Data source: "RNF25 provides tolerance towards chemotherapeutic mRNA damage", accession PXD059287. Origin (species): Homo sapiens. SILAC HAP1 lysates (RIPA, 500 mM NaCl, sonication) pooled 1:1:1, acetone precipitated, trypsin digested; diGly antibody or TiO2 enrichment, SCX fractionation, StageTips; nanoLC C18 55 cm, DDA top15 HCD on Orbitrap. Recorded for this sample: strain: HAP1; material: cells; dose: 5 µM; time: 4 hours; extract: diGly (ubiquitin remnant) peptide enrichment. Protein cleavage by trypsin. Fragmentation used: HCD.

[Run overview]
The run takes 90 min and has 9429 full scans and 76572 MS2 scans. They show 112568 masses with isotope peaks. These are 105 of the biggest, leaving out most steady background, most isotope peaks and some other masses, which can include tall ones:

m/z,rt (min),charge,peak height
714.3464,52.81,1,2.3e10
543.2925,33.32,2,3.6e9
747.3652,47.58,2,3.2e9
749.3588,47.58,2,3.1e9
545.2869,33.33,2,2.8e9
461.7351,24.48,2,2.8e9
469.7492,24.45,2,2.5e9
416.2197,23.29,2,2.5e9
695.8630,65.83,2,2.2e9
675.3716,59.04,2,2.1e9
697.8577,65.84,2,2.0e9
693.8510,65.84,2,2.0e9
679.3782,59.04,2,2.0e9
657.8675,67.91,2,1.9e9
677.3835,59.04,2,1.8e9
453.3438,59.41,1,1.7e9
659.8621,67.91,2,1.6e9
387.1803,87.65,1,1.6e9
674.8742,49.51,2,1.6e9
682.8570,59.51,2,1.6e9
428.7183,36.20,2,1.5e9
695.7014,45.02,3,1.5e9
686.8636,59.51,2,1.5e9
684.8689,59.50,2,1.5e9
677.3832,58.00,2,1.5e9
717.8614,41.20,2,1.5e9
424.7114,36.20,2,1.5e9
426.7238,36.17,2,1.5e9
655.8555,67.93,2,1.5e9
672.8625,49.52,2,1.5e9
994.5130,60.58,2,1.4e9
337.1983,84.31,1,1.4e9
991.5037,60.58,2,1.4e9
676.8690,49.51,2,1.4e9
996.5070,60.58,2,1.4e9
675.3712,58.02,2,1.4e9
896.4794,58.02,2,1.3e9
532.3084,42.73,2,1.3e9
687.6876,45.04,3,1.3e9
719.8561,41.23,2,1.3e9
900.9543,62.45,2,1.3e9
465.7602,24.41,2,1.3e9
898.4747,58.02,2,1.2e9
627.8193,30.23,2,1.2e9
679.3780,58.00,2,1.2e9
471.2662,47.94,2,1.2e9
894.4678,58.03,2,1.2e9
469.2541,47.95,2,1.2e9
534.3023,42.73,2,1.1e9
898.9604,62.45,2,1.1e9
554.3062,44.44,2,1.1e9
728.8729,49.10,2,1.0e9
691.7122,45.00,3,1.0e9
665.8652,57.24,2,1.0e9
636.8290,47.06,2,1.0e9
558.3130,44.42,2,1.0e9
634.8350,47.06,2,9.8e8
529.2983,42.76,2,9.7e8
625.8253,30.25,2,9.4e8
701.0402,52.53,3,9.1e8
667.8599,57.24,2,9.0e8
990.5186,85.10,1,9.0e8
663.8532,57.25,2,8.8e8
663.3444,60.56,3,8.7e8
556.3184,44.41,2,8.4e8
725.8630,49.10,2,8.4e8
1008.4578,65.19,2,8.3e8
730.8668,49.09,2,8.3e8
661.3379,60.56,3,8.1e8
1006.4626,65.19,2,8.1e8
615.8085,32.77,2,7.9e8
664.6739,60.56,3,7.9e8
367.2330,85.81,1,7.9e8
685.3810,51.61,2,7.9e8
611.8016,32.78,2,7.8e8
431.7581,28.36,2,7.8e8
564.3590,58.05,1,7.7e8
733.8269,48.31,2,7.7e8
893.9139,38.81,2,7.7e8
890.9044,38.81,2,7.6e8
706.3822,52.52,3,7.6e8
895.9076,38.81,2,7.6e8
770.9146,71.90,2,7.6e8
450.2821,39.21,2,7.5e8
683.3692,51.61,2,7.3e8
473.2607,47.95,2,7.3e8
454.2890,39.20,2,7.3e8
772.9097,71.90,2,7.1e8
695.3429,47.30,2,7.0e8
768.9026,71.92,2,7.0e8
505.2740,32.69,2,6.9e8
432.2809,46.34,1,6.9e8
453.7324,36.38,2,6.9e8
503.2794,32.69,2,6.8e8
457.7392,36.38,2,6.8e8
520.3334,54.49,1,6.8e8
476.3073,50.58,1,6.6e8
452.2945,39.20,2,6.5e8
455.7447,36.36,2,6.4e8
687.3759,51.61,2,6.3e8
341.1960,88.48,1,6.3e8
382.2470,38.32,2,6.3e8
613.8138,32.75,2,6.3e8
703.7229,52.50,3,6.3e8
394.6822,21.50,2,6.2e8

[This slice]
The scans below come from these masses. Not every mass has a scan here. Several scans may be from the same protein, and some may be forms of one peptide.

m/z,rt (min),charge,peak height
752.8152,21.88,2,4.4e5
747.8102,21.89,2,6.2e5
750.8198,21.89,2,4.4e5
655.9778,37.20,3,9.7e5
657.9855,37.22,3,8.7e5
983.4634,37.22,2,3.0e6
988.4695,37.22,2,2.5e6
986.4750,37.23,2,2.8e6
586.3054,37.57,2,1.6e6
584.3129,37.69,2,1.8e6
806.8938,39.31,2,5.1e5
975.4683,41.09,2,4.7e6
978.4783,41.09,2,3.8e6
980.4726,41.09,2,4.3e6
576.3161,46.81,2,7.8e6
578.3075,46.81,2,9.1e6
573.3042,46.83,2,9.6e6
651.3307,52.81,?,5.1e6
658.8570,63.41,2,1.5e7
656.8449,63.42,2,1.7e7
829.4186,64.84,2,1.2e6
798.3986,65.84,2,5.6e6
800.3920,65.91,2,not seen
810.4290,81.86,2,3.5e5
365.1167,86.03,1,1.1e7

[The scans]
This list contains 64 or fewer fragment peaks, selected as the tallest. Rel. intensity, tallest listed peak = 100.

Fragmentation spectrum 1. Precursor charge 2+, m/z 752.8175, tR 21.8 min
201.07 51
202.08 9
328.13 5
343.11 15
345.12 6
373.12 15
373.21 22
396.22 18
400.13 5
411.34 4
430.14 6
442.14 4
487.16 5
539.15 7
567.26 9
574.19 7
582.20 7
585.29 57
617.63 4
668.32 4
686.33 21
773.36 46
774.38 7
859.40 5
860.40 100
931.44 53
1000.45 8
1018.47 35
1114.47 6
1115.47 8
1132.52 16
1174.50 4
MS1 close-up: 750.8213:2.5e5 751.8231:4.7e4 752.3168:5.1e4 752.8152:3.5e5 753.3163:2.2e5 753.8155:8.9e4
Peptide call: SGC[+125.0477]NSASSTPDSTR[+10.0083] (confidence 90%)
Peak annotations:
y3	373.21
y5	585.29
y6	686.33
y7	773.36
y8	860.40
y9	931.44
y10	1018.47
b3	373.12
b4	487.16
b5	574.19
y6-H2O	668.32
y10-H2O	1000.45
y11-NH3	1115.47
a3	345.12
int(NS)	202.08
int(C[+125.0477]N)	343.11
int(GC[+125.0477]N)	400.13

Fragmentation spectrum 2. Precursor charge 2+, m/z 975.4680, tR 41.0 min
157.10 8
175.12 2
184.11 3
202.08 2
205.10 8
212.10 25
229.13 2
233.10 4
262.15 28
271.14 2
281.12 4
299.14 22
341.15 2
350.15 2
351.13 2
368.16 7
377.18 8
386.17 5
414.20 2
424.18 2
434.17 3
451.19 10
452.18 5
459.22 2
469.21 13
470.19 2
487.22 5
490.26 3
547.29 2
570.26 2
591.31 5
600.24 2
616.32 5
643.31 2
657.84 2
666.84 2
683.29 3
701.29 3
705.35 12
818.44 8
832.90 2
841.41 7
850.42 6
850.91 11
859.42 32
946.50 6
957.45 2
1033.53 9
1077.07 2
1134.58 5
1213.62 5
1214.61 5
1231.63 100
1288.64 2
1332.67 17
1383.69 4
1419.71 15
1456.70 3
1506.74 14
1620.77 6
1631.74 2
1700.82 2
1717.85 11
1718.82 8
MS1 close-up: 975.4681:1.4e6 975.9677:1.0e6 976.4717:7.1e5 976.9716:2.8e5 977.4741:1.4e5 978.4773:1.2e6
Peptide call: TMPNSSTPTSQINTIDSR (confidence 99%)
Peak annotations:
y1	175.12
y2	262.15
y3	377.18
y4	490.26
y5	591.31
y6	705.35
y7	818.44
y8	946.50
y9	1033.53
y10	1134.58
y11	1231.63
y11²⁺	616.32
y12	1332.67
y12²⁺	666.84
y13	1419.71
y14	1506.74
y15	1620.77
y16	1717.85
y16²⁺	859.42
b2	233.10
y11-H2O	1213.62
y11-NH3	1214.61
y12-H2O²⁺	657.84
y16-NH3	1700.82
y16-H2O²⁺	850.42
y16-NH3²⁺	850.91
b6-H2O	600.24
b7-H2O	701.29
a2	205.10
int(PN-CO)	184.11
int(NS)	202.08
int(PN)	212.10
int(PNS-H2O)	281.12
int(PNS)	299.14
int(PNSS)	386.17
int(PTSQ)	414.20
int(PNSST)	487.22

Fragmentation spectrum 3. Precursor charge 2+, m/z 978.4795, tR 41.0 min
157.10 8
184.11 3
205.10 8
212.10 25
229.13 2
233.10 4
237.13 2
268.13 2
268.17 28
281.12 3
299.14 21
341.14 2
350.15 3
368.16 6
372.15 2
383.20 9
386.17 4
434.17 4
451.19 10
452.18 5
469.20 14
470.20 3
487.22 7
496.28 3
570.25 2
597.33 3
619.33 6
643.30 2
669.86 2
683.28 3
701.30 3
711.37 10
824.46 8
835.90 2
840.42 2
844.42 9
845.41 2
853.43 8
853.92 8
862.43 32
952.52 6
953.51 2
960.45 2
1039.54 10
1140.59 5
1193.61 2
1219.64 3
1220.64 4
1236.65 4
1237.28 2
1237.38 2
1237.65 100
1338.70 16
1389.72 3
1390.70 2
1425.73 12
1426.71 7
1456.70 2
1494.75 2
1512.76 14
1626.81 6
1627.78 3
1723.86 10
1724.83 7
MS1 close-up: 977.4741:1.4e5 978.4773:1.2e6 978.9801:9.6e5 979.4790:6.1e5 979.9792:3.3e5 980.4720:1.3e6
Compared with scan 2, this peptide measures about 6.02 Da heavier. The peaks in common include that scan's b2. Moved by the same mass: scan 2's y2 to 268.17, y3 to 383.20, y4 to 496.28, y5 to 597.33, y6 to 711.37.
Peptide call: TMPNSSTPTSQINTIDSR[+6.0201] (confidence 99%)
Peak annotations:
y2	268.17
y3	383.20
y4	496.28
y5	597.33
y6	711.37
y7	824.46
y8	952.52
y9	1039.54
y10	1140.59
y11	1237.65
y11²⁺	619.33
y12	1338.70
y12²⁺	669.86
y13	1425.73
y14	1512.76
y15	1626.81
y16	1723.86
y16²⁺	862.43
b2	233.10
y11-H2O	1219.64
y14-H2O	1494.75
y16-H2O²⁺	853.43
y16-NH3²⁺	853.92
b7-H2O	701.30
a2	205.10
int(PN-CO)	184.11
int(PN)	212.10
int(PNS-H2O)	281.12
int(PNS)	299.14
int(PNSS)	386.17
int(PNSST)	487.22
y11-H2O iso1	1220.64

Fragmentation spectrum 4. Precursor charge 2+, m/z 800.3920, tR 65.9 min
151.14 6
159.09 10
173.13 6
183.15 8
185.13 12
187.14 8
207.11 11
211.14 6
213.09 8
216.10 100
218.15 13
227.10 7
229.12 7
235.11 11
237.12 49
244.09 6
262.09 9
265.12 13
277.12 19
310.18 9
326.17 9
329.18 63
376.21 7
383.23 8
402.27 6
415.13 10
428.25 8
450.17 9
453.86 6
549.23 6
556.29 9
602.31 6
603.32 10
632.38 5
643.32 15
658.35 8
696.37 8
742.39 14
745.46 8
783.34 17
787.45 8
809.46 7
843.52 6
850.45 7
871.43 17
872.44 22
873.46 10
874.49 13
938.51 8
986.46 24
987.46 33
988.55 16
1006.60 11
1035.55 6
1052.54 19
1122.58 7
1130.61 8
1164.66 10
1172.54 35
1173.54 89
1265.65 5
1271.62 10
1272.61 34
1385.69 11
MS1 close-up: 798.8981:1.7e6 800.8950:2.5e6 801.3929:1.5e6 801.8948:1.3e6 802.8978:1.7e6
Peptide call: TNLVWDEVSGQWR[+10.0083] (confidence 99%)
Peak annotations:
y1	185.13
y4	556.29
y5	643.32
y6	742.39
y7	871.43
y8	986.46
y9	1172.54
y10	1271.62
b2	216.10
b3	329.18
b4	428.25
imm. W	159.09

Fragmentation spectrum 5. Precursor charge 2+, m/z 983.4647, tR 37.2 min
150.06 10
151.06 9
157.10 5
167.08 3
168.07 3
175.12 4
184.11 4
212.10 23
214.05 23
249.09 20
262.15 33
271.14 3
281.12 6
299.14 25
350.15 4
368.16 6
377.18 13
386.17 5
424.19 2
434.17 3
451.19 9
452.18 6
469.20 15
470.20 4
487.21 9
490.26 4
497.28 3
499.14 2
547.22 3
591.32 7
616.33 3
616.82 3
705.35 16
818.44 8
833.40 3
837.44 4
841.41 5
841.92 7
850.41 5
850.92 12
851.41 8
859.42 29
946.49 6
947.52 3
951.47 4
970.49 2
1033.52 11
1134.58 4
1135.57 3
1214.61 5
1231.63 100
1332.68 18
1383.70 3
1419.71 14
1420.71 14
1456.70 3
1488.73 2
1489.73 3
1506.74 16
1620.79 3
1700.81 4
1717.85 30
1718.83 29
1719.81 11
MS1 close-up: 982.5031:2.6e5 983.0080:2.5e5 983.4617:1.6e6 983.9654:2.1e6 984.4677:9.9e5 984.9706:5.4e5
Against scan 2, the neutral mass is about 15.99 Da heavier. Recurring here: that scan's y10, y11, y12, y13, y14, y15, y16 and y16²⁺. Moved by the same mass: that scan's b2 to 249.09.
Peptide call: TM[+15.9949]PNSSTPTSQINTIDSR (confidence 99%)
Peak annotations:
y1	175.12
y2	262.15
y3	377.18
y4	490.26
y5	591.32
y6	705.35
y7	818.44
y8	946.49
y9	1033.52
y10	1134.58
y11	1231.63
y12	1332.68
y13	1419.71
y14	1506.74
y15	1620.79
y16	1717.85
y16²⁺	859.42
b2	249.09
b5	547.22
y11-NH3	1214.61
y14-H2O	1488.73
y14-NH3	1489.73
y16-NH3	1700.81
y16-H2O²⁺	850.41
y16-NH3²⁺	850.92
p-CH4SO²⁺	951.47
int(PN-CO)	184.11
int(PN)	212.10
int(PNS-H2O)	281.12
int(PNS)	299.14
int(PNSS)	386.17
int(PNSST)	487.21
y13 iso1	1420.71

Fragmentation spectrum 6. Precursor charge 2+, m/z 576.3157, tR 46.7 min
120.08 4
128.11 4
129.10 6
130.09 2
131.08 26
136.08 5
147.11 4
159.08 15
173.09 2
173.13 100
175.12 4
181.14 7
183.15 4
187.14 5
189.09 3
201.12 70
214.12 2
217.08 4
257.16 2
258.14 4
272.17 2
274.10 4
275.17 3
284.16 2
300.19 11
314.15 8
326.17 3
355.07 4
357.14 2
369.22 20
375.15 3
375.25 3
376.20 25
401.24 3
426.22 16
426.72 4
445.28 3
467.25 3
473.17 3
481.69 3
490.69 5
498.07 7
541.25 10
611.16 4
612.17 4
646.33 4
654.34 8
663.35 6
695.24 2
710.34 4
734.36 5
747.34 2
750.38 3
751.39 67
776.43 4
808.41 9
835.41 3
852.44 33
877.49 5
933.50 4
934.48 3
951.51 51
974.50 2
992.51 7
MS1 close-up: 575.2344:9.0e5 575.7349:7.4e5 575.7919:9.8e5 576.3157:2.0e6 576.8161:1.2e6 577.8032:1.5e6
Peptide call: TVVTPLDMNR[+6.0201] (confidence 99%)
Peak annotations:
y1	181.14
y3	426.22
y4	541.25
y5	654.34
y6	751.39
y6²⁺	376.20
y7	852.44
y7²⁺	426.72
y8	951.51
b2	201.12
b3	300.19
b4	401.24
y6-NH3	734.36
y7-NH3	835.41
y8-H2O	933.50
y8-NH3	934.48
y8-H2O²⁺	467.25
a2	173.13
int(PLD)	326.17

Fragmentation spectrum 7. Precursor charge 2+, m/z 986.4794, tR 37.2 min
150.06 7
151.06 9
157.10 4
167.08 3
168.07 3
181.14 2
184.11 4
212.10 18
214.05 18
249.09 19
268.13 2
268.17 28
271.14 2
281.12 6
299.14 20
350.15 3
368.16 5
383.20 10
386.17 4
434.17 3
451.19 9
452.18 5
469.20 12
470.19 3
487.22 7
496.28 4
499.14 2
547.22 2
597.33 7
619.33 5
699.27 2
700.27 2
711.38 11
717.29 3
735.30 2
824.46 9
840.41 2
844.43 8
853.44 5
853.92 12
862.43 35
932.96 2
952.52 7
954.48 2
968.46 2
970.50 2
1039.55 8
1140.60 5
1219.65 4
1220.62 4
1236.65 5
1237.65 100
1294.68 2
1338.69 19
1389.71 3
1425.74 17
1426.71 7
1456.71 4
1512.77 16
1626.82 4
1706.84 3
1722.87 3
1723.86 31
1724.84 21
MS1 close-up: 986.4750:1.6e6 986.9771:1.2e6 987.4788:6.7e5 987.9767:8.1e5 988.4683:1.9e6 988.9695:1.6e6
Against scan 5, this peptide measures about 6.03 Da heavier. Recurring here: scan 5's b2 and b5. Moved by the same mass: that scan's y3 to 383.20, y4 to 496.28, y6 to 711.38, y7 to 824.46, y8 to 952.52.
Peptide call: TM[+15.9949]PNSSTPTSQINTIDSR[+6.0201] (confidence 99%)
Peak annotations:
y1	181.14
y2	268.17
y3	383.20
y4	496.28
y5	597.33
y6	711.38
y7	824.46
y8	952.52
y9	1039.55
y10	1140.60
y11	1237.65
y11²⁺	619.33
y12	1338.69
y13	1425.74
y14	1512.77
y15	1626.82
y16	1723.86
y16²⁺	862.43
b2	249.09
b5	547.22
b7	735.30
y11-H2O	1219.65
y11-NH3	1220.62
y16-NH3	1706.84
y16-H2O²⁺	853.44
y16-NH3²⁺	853.92
b7-H2O	717.29
p-CH4SO²⁺	954.48
int(PN-CO)	184.11
int(PN)	212.10
int(PNS-H2O)	281.12
int(PNS)	299.14
int(PNSS)	386.17
int(PNSST)	487.22

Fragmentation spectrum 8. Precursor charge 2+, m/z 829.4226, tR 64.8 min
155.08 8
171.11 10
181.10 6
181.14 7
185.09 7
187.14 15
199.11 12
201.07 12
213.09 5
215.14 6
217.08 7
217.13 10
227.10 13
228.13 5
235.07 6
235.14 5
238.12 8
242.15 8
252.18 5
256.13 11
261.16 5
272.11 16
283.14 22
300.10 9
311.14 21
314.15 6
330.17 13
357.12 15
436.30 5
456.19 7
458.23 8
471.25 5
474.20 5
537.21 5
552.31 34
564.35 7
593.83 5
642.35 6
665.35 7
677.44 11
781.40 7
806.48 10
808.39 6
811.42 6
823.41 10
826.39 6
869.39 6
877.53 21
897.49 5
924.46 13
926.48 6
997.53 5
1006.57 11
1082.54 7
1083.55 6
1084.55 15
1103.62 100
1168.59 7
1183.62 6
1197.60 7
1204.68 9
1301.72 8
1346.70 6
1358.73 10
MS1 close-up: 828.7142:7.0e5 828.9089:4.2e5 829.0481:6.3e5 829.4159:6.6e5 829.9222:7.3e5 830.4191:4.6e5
Peptide call: C[+125.0477]AGPTPEAELQALAR[+6.0201] (confidence 90%)
Peak annotations:
y1	181.14
y2	252.18
y4	436.30
y5	564.35
y6	677.44
y7	806.48
y8	877.53
y9	1006.57
y10	1103.62
y10²⁺	552.31
y11	1204.68
y12	1301.72
y13	1358.73
b2	300.10
b3	357.12
y11-H2O²⁺	593.83
y12-H2O²⁺	642.35
b5-H2O	537.21
a1	201.07
a2	272.11
int(GP)	155.08
int(PT-CO)	171.11
int(PT-H2O)	181.10
int(PT)	199.11
int(PE)	227.10
int(GPT-H2O)	238.12
int(LQ)	242.15
int(GPT)	256.13

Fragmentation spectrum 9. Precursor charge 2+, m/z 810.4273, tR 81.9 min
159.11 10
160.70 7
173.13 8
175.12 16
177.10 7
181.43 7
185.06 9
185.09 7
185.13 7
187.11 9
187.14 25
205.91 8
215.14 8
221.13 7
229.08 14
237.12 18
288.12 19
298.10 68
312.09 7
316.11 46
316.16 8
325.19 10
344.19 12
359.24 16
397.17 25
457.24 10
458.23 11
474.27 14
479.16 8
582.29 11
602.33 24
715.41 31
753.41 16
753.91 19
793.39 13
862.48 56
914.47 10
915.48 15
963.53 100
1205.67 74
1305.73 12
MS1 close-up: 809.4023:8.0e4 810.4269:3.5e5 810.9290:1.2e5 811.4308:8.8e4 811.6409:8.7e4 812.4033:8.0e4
Peptide call: [+42.0106]-ADSVK[+114.0429]TFLQDLAR (confidence 99%)
Peak annotations:
y1	175.12
y3	359.24
y4	474.27
y5	602.33
y6	715.41
y7	862.48
y8	963.53
y9	1205.67
y12²⁺	753.91
b2	229.08
b3	316.11
y4-NH3	457.24
b3-H2O	298.10
b4-H2O	397.17
a3	288.12
int(SV-CO)	159.11
int(LA)	185.13
int(SV)	187.11
int(K[+114.0429]T)	344.19

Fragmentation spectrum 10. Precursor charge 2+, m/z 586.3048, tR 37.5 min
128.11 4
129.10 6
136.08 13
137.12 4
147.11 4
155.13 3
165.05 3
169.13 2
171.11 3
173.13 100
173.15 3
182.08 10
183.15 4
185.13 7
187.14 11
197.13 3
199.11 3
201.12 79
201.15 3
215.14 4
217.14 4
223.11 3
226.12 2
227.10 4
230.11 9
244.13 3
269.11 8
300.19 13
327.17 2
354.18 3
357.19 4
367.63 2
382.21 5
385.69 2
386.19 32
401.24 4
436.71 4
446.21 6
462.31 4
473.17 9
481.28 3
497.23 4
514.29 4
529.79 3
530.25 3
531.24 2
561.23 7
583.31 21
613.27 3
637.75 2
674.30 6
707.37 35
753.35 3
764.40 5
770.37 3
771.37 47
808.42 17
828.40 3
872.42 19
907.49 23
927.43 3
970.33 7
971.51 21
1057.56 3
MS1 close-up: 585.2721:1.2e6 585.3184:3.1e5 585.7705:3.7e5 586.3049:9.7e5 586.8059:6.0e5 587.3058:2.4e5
Relative to scan 6, the neutral mass is about 19.98 Da heavier. The peaks in common include scan 6's b2, b3 and b4. Moved by the same mass, divided by the ion's charge: that scan's y3 to 446.21, y4 to 561.23, y6 to 771.37, y6²⁺ to 386.19, y7 to 872.42.
Peptide call: TVVTPLDM[+15.9949]NR[+10.0083] (confidence 99%)
Peak annotations:
y1	185.13
y3	446.21
y4	561.23
y6	771.37
y6²⁺	386.19
y7	872.42
y7²⁺	436.71
b2	201.12
b3	300.19
b4	401.24
y3-CH4SO	382.21
y4-CH4SO	497.23
y6-CH4SO	707.37
y6-H2O	753.35
y7-CH4SO	808.42
y8-CH4SO	907.49
a2	173.13
int(TP-CO)	171.11
int(TP)	199.11

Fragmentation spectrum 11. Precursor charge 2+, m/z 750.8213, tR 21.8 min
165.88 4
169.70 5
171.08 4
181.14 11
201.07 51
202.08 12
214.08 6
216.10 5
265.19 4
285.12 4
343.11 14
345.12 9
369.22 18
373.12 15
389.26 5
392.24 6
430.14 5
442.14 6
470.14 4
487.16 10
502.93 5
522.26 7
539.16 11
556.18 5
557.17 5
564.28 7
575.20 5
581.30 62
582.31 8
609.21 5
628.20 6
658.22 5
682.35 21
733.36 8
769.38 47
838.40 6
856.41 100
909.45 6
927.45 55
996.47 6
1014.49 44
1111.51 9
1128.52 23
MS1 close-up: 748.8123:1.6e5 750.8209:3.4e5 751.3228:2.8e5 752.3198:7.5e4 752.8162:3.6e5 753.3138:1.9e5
Relative to scan 1, this peptide measures about 3.99 Da lighter. The peaks in common include scan 1's b3 and b4. Moved by the same mass: that scan's y3 to 369.22, y5 to 581.30, y6 to 682.35, y7 to 769.38, y8 to 856.41.
Peptide call: SGC[+125.0477]NSASSTPDSTR[+6.0201] (confidence 90%)
Peak annotations:
y1	181.14
y3	369.22
y5	581.30
y6	682.35
y7	769.38
y8	856.41
y9	927.45
y10	1014.49
y11	1128.52
b3	373.12
b4	487.16
y5-NH3	564.28
y8-H2O	838.40
y10-H2O	996.47
y11-NH3	1111.51
b5-H2O	556.18
b5-NH3	557.17
b6-NH3	628.20
a3	345.12
int(NS)	202.08
int(C[+125.0477]N)	343.11

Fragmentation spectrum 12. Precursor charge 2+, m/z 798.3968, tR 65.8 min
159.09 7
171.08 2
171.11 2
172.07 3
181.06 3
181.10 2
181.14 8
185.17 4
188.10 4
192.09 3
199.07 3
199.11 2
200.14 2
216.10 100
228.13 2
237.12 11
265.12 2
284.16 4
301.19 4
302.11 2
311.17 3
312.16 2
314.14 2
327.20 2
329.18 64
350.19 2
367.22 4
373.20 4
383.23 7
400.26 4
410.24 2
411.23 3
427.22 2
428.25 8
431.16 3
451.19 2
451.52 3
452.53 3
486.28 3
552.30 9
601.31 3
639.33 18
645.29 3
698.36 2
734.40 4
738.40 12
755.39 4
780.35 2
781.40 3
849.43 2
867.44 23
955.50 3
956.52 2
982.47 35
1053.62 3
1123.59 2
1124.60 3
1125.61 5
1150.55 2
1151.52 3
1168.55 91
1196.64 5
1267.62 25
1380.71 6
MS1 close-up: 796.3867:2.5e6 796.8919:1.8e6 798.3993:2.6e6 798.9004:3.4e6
Compared with scan 4, this peptide measures about 3.99 Da lighter. The peaks in common include scan 4's b2, b3 and b4. Moved by the same mass: scan 4's y1 to 181.14, y4 to 552.30, y5 to 639.33, y6 to 738.40, y7 to 867.44.
Peptide call: TNLVWDEVSGQWR[+6.0201] (confidence 99%)
Peak annotations:
y1	181.14
y2	367.22
y4	552.30
y5	639.33
y6	738.40
y7	867.44
y8	982.47
y9	1168.55
y10	1267.62
y11	1380.71
b2	216.10
b3	329.18
b4	428.25
y2-NH3	350.19
y7-H2O	849.43
y9-H2O	1150.55
y9-NH3	1151.52
b2-NH3	199.07
b3-H2O	311.17
b3-NH3	312.16
b4-H2O	410.24
b4-NH3	411.23
a2	188.10
a3	301.19
int(NL-CO)	200.14
int(NL)	228.13
int(WD)	302.11
int(NLV)	327.20
imm. W	159.09

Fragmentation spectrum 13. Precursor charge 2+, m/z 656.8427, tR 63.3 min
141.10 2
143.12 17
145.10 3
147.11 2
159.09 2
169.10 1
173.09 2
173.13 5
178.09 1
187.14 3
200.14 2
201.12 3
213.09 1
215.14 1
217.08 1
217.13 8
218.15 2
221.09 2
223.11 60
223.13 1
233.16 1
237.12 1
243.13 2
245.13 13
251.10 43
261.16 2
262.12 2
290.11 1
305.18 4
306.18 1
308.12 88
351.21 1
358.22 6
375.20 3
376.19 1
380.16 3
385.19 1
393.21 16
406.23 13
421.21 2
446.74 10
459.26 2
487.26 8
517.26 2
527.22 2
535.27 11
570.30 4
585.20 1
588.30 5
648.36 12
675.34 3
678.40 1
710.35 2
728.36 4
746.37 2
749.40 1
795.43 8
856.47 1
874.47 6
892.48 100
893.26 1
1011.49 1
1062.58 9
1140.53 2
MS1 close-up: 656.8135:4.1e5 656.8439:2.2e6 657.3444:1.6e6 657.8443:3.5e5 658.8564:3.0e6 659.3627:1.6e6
Peptide call: SYGIPFIETSAK (confidence 99%)
Peak annotations:
y1	147.11
y2	218.15
y3	305.18
y4	406.23
y5	535.27
y6	648.36
y7	795.43
y8	892.48
y8²⁺	446.74
y10	1062.58
b2	251.10
b3	308.12
b4	421.21
y2-H2O	200.14
y2-NH3	201.12
y5-H2O	517.26
y8-H2O	874.47
b3-H2O	290.11
a2	223.11
a4	393.21
int(IE-CO)	215.14
int(PF-CO)	217.13
int(YG)	221.09
int(FI-CO)	233.16
int(IE)	243.13
int(PF)	245.13
int(FI)	261.16
int(IPF)	358.22
int(PFIE)	487.26
int(PFIET)	588.30

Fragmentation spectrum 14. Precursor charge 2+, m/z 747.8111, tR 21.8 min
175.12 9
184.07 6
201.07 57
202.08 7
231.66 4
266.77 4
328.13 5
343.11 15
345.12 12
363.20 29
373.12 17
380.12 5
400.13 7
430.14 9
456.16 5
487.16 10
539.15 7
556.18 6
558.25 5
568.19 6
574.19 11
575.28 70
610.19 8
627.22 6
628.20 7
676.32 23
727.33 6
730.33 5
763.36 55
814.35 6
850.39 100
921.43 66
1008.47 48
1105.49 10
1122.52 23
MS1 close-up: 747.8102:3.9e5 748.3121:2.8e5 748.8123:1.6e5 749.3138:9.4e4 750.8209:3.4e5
Against scan 11, the neutral mass is about 6.02 Da lighter. Shared peaks include that scan's b3 and b4. Moved by the same mass: scan 11's y1 to 175.12, y3 to 363.20, y5 to 575.28, y6 to 676.32, y7 to 763.36.
Peptide call: SGC[+125.0477]NSASSTPDSTR (confidence 90%)
Peak annotations:
y1	175.12
y3	363.20
y5	575.28
y6	676.32
y7	763.36
y8	850.39
y9	921.43
y10	1008.47
y11	1122.52
b3	373.12
b4	487.16
b5	574.19
y5-NH3	558.25
y11-NH3	1105.49
b5-H2O	556.18
b6-H2O	627.22
b6-NH3	628.20
a3	345.12
int(NS-H2O)	184.07
int(NS)	202.08
int(C[+125.0477]N)	343.11
int(GC[+125.0477]N)	400.13
int(C[+125.0477]NS)	430.14

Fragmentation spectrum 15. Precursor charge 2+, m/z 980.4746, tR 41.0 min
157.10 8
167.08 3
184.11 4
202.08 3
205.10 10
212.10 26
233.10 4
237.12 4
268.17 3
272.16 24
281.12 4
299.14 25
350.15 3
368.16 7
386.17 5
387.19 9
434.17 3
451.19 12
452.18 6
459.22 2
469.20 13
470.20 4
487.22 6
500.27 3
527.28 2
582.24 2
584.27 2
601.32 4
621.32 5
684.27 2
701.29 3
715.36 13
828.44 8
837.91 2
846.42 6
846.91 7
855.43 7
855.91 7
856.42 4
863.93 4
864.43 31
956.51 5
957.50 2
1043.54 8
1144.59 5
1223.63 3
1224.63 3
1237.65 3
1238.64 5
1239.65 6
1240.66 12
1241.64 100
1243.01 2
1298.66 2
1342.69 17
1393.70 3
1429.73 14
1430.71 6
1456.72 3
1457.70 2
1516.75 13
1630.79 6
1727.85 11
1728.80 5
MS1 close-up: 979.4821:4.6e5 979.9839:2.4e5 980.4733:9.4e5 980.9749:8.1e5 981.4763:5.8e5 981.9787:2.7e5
Against scan 2, the neutral mass is about 10.01 Da heavier. Recurring here: that scan's b2. Moved by the same mass: scan 2's y2 to 272.16, y3 to 387.19, y4 to 500.27, y5 to 601.32, y6 to 715.36.
Peptide call: TMPNSSTPTSQINTIDSR[+10.0083] (confidence 99%)
Peak annotations:
y2	272.16
y3	387.19
y4	500.27
y5	601.32
y6	715.36
y7	828.44
y8	956.51
y9	1043.54
y10	1144.59
y11	1241.64
y11²⁺	621.32
y12	1342.69
y13	1429.73
y14	1516.75
y15	1630.79
y16	1727.85
y16²⁺	864.43
b2	233.10
y11-H2O	1223.63
y11-NH3	1224.63
y16-H2O²⁺	855.43
y16-NH3²⁺	855.91
b7-H2O	701.29
a2	205.10
int(PN-CO)	184.11
int(NS)	202.08
int(PN)	212.10
int(PNS-H2O)	281.12
int(PNS)	299.14
int(PNSS)	386.17
int(PNSST)	487.22
int(PTSQI)	527.28
int(PNSSTP)	584.27

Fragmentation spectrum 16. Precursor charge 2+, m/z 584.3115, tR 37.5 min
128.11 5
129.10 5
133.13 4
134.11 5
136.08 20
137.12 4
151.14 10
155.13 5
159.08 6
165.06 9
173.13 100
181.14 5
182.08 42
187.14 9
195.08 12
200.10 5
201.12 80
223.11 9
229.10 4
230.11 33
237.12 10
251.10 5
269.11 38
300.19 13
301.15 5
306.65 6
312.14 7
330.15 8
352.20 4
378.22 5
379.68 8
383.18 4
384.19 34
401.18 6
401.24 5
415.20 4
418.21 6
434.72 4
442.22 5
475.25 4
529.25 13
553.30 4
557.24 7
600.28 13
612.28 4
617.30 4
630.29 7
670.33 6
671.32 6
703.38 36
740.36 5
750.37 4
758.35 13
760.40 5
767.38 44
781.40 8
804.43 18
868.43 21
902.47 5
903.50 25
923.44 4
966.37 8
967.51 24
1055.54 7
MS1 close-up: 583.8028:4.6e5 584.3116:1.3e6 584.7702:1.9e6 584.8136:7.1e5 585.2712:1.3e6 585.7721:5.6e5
Relative to scan 6, the neutral mass is about 15.99 Da heavier. Shared peaks include that scan's b2, b3, b4 and y1. Moved by the same mass, divided by the ion's charge: that scan's y3 to 442.22, y4 to 557.24, y5 to 670.33, y6 to 767.38, y6²⁺ to 384.19.
Peptide call: TVVTPLDM[+15.9949]NR[+6.0201] (confidence 99%)
Peak annotations:
y1	181.14
y3	442.22
y4	557.24
y5	670.33
y6	767.38
y6²⁺	384.19
y7	868.43
y7²⁺	434.72
b2	201.12
b3	300.19
b4	401.24
y3-CH4SO	378.22
y6-CH4SO	703.38
y6-CH4SO²⁺	352.20
y7-CH4SO	804.43
y8-CH4SO	903.50
y8-H2O²⁺	475.25
a2	173.13

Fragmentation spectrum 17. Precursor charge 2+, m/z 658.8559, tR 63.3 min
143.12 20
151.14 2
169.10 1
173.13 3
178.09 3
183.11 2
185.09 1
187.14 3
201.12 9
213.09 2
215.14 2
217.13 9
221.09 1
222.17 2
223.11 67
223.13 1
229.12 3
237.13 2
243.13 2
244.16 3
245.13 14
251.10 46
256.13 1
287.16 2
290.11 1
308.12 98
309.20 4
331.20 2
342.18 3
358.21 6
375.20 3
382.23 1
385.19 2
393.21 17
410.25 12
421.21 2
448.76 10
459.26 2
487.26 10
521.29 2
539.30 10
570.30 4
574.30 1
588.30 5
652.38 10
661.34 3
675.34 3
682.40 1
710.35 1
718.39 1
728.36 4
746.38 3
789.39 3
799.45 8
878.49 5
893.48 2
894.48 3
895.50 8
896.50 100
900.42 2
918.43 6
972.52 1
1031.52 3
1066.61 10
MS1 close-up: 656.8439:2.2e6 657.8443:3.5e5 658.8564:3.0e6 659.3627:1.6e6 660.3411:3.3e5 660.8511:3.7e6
Compared with scan 13, the neutral mass is about 4.03 Da heavier. The peaks in common include that scan's b2, b3 and b4. Shifted by that mass: that scan's y1 to 151.14, y2 to 222.17, y3 to 309.20, y4 to 410.25, y5 to 539.30.
Peptide call: SYGIPFIETSAK[+4.0251] (confidence 99%)
Peak annotations:
y1	151.14
y2	222.17
y3	309.20
y4	410.25
y5	539.30
y6	652.38
y7	799.45
y8	896.50
y8²⁺	448.76
y10	1066.61
b2	251.10
b3	308.12
b4	421.21
y5-H2O	521.29
y8-H2O	878.49
b3-H2O	290.11
a2	223.11
a4	393.21
int(IE-CO)	215.14
int(PF-CO)	217.13
int(YG)	221.09
int(IE)	243.13
int(PF)	245.13
int(IPF)	358.21
int(PFIE)	487.26
int(PFIET)	588.30
int(PFIETS)	675.34

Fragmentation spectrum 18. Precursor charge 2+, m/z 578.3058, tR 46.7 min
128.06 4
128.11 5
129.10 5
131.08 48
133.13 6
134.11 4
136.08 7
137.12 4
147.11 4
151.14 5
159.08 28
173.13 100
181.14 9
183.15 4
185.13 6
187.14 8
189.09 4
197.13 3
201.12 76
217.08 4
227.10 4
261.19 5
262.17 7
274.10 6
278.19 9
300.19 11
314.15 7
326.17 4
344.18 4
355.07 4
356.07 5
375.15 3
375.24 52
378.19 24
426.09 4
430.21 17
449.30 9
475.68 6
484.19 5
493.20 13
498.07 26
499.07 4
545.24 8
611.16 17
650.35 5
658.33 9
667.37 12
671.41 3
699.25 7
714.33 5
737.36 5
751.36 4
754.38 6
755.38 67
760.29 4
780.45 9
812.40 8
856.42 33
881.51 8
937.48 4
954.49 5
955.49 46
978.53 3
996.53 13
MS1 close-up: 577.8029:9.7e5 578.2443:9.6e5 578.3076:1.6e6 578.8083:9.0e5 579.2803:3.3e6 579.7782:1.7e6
Relative to scan 10, the neutral mass is about 16.00 Da lighter. Shared peaks include that scan's b2, b3 and y1. Moved by the same mass, divided by the ion's charge: scan 10's y3 to 430.21, y4 to 545.24, y6 to 755.38, y6²⁺ to 378.19, y7 to 856.42.
Peptide call: TVVTPLDMNR[+10.0083] (confidence 99%)
Peak annotations:
y1	185.13
y3	430.21
y4	545.24
y5	658.33
y6	755.38
y6²⁺	378.19
y7	856.42
y8	955.49
b2	201.12
b3	300.19
y6-H2O	737.36
y8-H2O	937.48
a2	173.13
int(PLD)	326.17

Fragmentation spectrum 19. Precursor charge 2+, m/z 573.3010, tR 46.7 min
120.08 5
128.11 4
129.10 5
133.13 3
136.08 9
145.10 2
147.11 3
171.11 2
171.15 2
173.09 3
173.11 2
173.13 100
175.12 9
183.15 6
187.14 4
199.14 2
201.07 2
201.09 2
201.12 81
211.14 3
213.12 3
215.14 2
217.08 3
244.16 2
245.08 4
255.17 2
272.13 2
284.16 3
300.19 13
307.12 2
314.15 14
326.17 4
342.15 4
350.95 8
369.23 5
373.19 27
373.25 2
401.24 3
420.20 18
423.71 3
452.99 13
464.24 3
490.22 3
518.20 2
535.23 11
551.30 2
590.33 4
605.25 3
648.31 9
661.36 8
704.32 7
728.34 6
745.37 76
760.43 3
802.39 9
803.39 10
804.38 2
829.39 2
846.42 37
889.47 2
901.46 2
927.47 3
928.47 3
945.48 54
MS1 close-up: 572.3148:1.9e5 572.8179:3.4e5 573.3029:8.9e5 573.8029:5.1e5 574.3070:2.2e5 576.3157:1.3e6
Relative to scan 6, the neutral mass is about 6.03 Da lighter. Recurring here: that scan's b2, b3 and b4. Moved by the same mass, divided by the ion's charge: that scan's y3 to 420.20, y4 to 535.23, y5 to 648.31, y6 to 745.37, y6²⁺ to 373.19.
Peptide call: TVVTPLDMNR (confidence 99%)
Peak annotations:
y1	175.12
y3	420.20
y4	535.23
y5	648.31
y6	745.37
y6²⁺	373.19
y7	846.42
y7²⁺	423.71
y8	945.48
b2	201.12
b3	300.19
b4	401.24
y2-NH3	272.13
y4-NH3	518.20
y6-NH3	728.34
y7-NH3	829.39
y8-H2O	927.47
y8-H2O²⁺	464.24
a2	173.13
a4	373.25
int(VV-CO)	171.15
int(PL-CO)	183.15
int(VV)	199.14
int(PL)	211.14
int(PLD)	326.17

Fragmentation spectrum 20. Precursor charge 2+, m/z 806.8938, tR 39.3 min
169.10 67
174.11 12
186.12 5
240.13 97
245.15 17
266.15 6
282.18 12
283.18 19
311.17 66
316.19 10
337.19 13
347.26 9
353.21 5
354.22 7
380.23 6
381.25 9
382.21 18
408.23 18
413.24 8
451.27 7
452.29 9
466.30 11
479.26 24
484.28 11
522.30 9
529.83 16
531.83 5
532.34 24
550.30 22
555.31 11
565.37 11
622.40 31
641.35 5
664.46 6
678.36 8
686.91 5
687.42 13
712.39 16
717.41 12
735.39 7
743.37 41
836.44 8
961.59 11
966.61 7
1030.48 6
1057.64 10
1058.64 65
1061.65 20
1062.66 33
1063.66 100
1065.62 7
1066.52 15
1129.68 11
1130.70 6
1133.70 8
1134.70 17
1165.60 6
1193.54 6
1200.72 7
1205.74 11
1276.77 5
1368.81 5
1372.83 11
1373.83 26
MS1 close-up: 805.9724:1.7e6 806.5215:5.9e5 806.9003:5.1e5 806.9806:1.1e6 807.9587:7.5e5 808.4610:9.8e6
Peptide call: TTSSAVTETGPPAMPR[+10.0083] (confidence 65%)
Peak annotations:
y2	282.18
y6	678.36
y7	735.39
y8	836.44
y10	1066.52
y11	1165.60

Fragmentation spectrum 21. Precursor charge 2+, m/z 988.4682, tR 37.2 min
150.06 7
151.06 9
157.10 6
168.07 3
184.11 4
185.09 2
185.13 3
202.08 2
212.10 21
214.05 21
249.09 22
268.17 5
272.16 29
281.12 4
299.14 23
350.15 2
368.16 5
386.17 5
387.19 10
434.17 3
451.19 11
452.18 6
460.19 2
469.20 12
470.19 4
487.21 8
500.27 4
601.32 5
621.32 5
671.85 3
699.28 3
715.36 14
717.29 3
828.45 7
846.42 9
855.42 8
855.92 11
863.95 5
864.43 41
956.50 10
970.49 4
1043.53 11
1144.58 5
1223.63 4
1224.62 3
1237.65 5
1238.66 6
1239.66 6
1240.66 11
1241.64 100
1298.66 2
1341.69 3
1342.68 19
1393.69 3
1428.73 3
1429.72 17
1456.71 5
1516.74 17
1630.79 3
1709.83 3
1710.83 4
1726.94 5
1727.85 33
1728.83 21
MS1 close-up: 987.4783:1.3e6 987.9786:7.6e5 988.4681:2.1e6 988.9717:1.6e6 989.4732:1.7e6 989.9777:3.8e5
Compared with scan 5, the neutral mass is about 10.01 Da heavier. Recurring here: scan 5's b2. Shifted by that mass: scan 5's y1 to 185.13, y2 to 272.16, y3 to 387.19, y4 to 500.27, y5 to 601.32.
Peptide call: TM[+15.9949]PNSSTPTSQINTIDSR[+10.0083] (confidence 99%)
Peak annotations:
y1	185.13
y2	272.16
y3	387.19
y4	500.27
y5	601.32
y6	715.36
y7	828.45
y8	956.50
y9	1043.53
y10	1144.58
y11	1241.64
y11²⁺	621.32
y12	1342.68
y12²⁺	671.85
y13	1429.72
y14	1516.74
y15	1630.79
y16	1727.85
y16²⁺	864.43
b2	249.09
b4	460.19
y11-H2O	1223.63
y11-NH3	1224.62
y16-H2O	1709.83
y16-NH3	1710.83
y16-H2O²⁺	855.42
y16-NH3²⁺	855.92
b2-CH4SO	185.09
b7-H2O	717.29
int(PN-CO)	184.11
int(NS)	202.08
int(PN)	212.10
int(PNS-H2O)	281.12
int(PNS)	299.14
int(PNSS)	386.17
int(PNSST)	487.21

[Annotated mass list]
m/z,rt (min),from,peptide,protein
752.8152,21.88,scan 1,SGC[+125.0477]NSASSTPDSTR[+10.0083],TOPBP1
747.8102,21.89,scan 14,SGC[+125.0477]NSASSTPDSTR,TOPBP1
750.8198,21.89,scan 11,SGC[+125.0477]NSASSTPDSTR[+6.0201],TOPBP1
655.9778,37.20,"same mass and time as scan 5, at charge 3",TM[+15.9949]PNSSTPTSQINTIDSR,TOPBP1
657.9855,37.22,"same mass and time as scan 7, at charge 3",TM[+15.9949]PNSSTPTSQINTIDSR[+6.0201],TOPBP1
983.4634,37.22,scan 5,TM[+15.9949]PNSSTPTSQINTIDSR,TOPBP1
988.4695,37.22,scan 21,TM[+15.9949]PNSSTPTSQINTIDSR[+10.0083],TOPBP1
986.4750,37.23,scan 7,TM[+15.9949]PNSSTPTSQINTIDSR[+6.0201],TOPBP1
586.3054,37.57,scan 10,TVVTPLDM[+15.9949]NR[+10.0083],TOPBP1
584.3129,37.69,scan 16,TVVTPLDM[+15.9949]NR[+6.0201],TOPBP1
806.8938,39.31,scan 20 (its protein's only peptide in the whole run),TTSSAVTETGPPAMPR[+10.0083] (uncertain),"RNF111, if the peptide is right (rests on one peptide)"
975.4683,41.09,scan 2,TMPNSSTPTSQINTIDSR,TOPBP1
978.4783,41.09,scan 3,TMPNSSTPTSQINTIDSR[+6.0201],TOPBP1
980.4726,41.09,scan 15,TMPNSSTPTSQINTIDSR[+10.0083],TOPBP1
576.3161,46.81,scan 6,TVVTPLDMNR[+6.0201],TOPBP1
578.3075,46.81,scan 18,TVVTPLDMNR[+10.0083],TOPBP1
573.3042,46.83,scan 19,TVVTPLDMNR,TOPBP1
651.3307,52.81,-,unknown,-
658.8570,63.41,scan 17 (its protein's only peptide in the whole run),SYGIPFIETSAK[+4.0251],KRAS (or a close relative) (rests on one peptide)
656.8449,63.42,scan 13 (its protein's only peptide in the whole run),SYGIPFIETSAK,KRAS (or a close relative) (rests on one peptide)
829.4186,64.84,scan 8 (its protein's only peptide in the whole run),C[+125.0477]AGPTPEAELQALAR[+6.0201],RRS1 (rests on one peptide)
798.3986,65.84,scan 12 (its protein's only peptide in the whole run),TNLVWDEVSGQWR[+6.0201],RRS1 (rests on one peptide)
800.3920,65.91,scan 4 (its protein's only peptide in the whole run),TNLVWDEVSGQWR[+10.0083],RRS1 (rests on one peptide)
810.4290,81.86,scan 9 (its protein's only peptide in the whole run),[+42.0106]-ADSVK[+114.0429]TFLQDLAR,EI24 (rests on one peptide)
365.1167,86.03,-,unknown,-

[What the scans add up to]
- Scans 1, 2, 3, 5, 6, 7, 10, 11, 14, 15, 16, 18, 19 and 21: 3 peptides of DNA topoisomerase 2-binding protein 1 (TOPBP1, Q92547). These scans cover residues 292-309, 776-785 and 1097-1110 of its 1522 residues.
- Scans 4, 8 and 12: 2 peptides of Ribosome biogenesis regulatory protein homolog (RRS1, Q15050). These scans cover residues 52-66 and 129-141 of its 365 residues.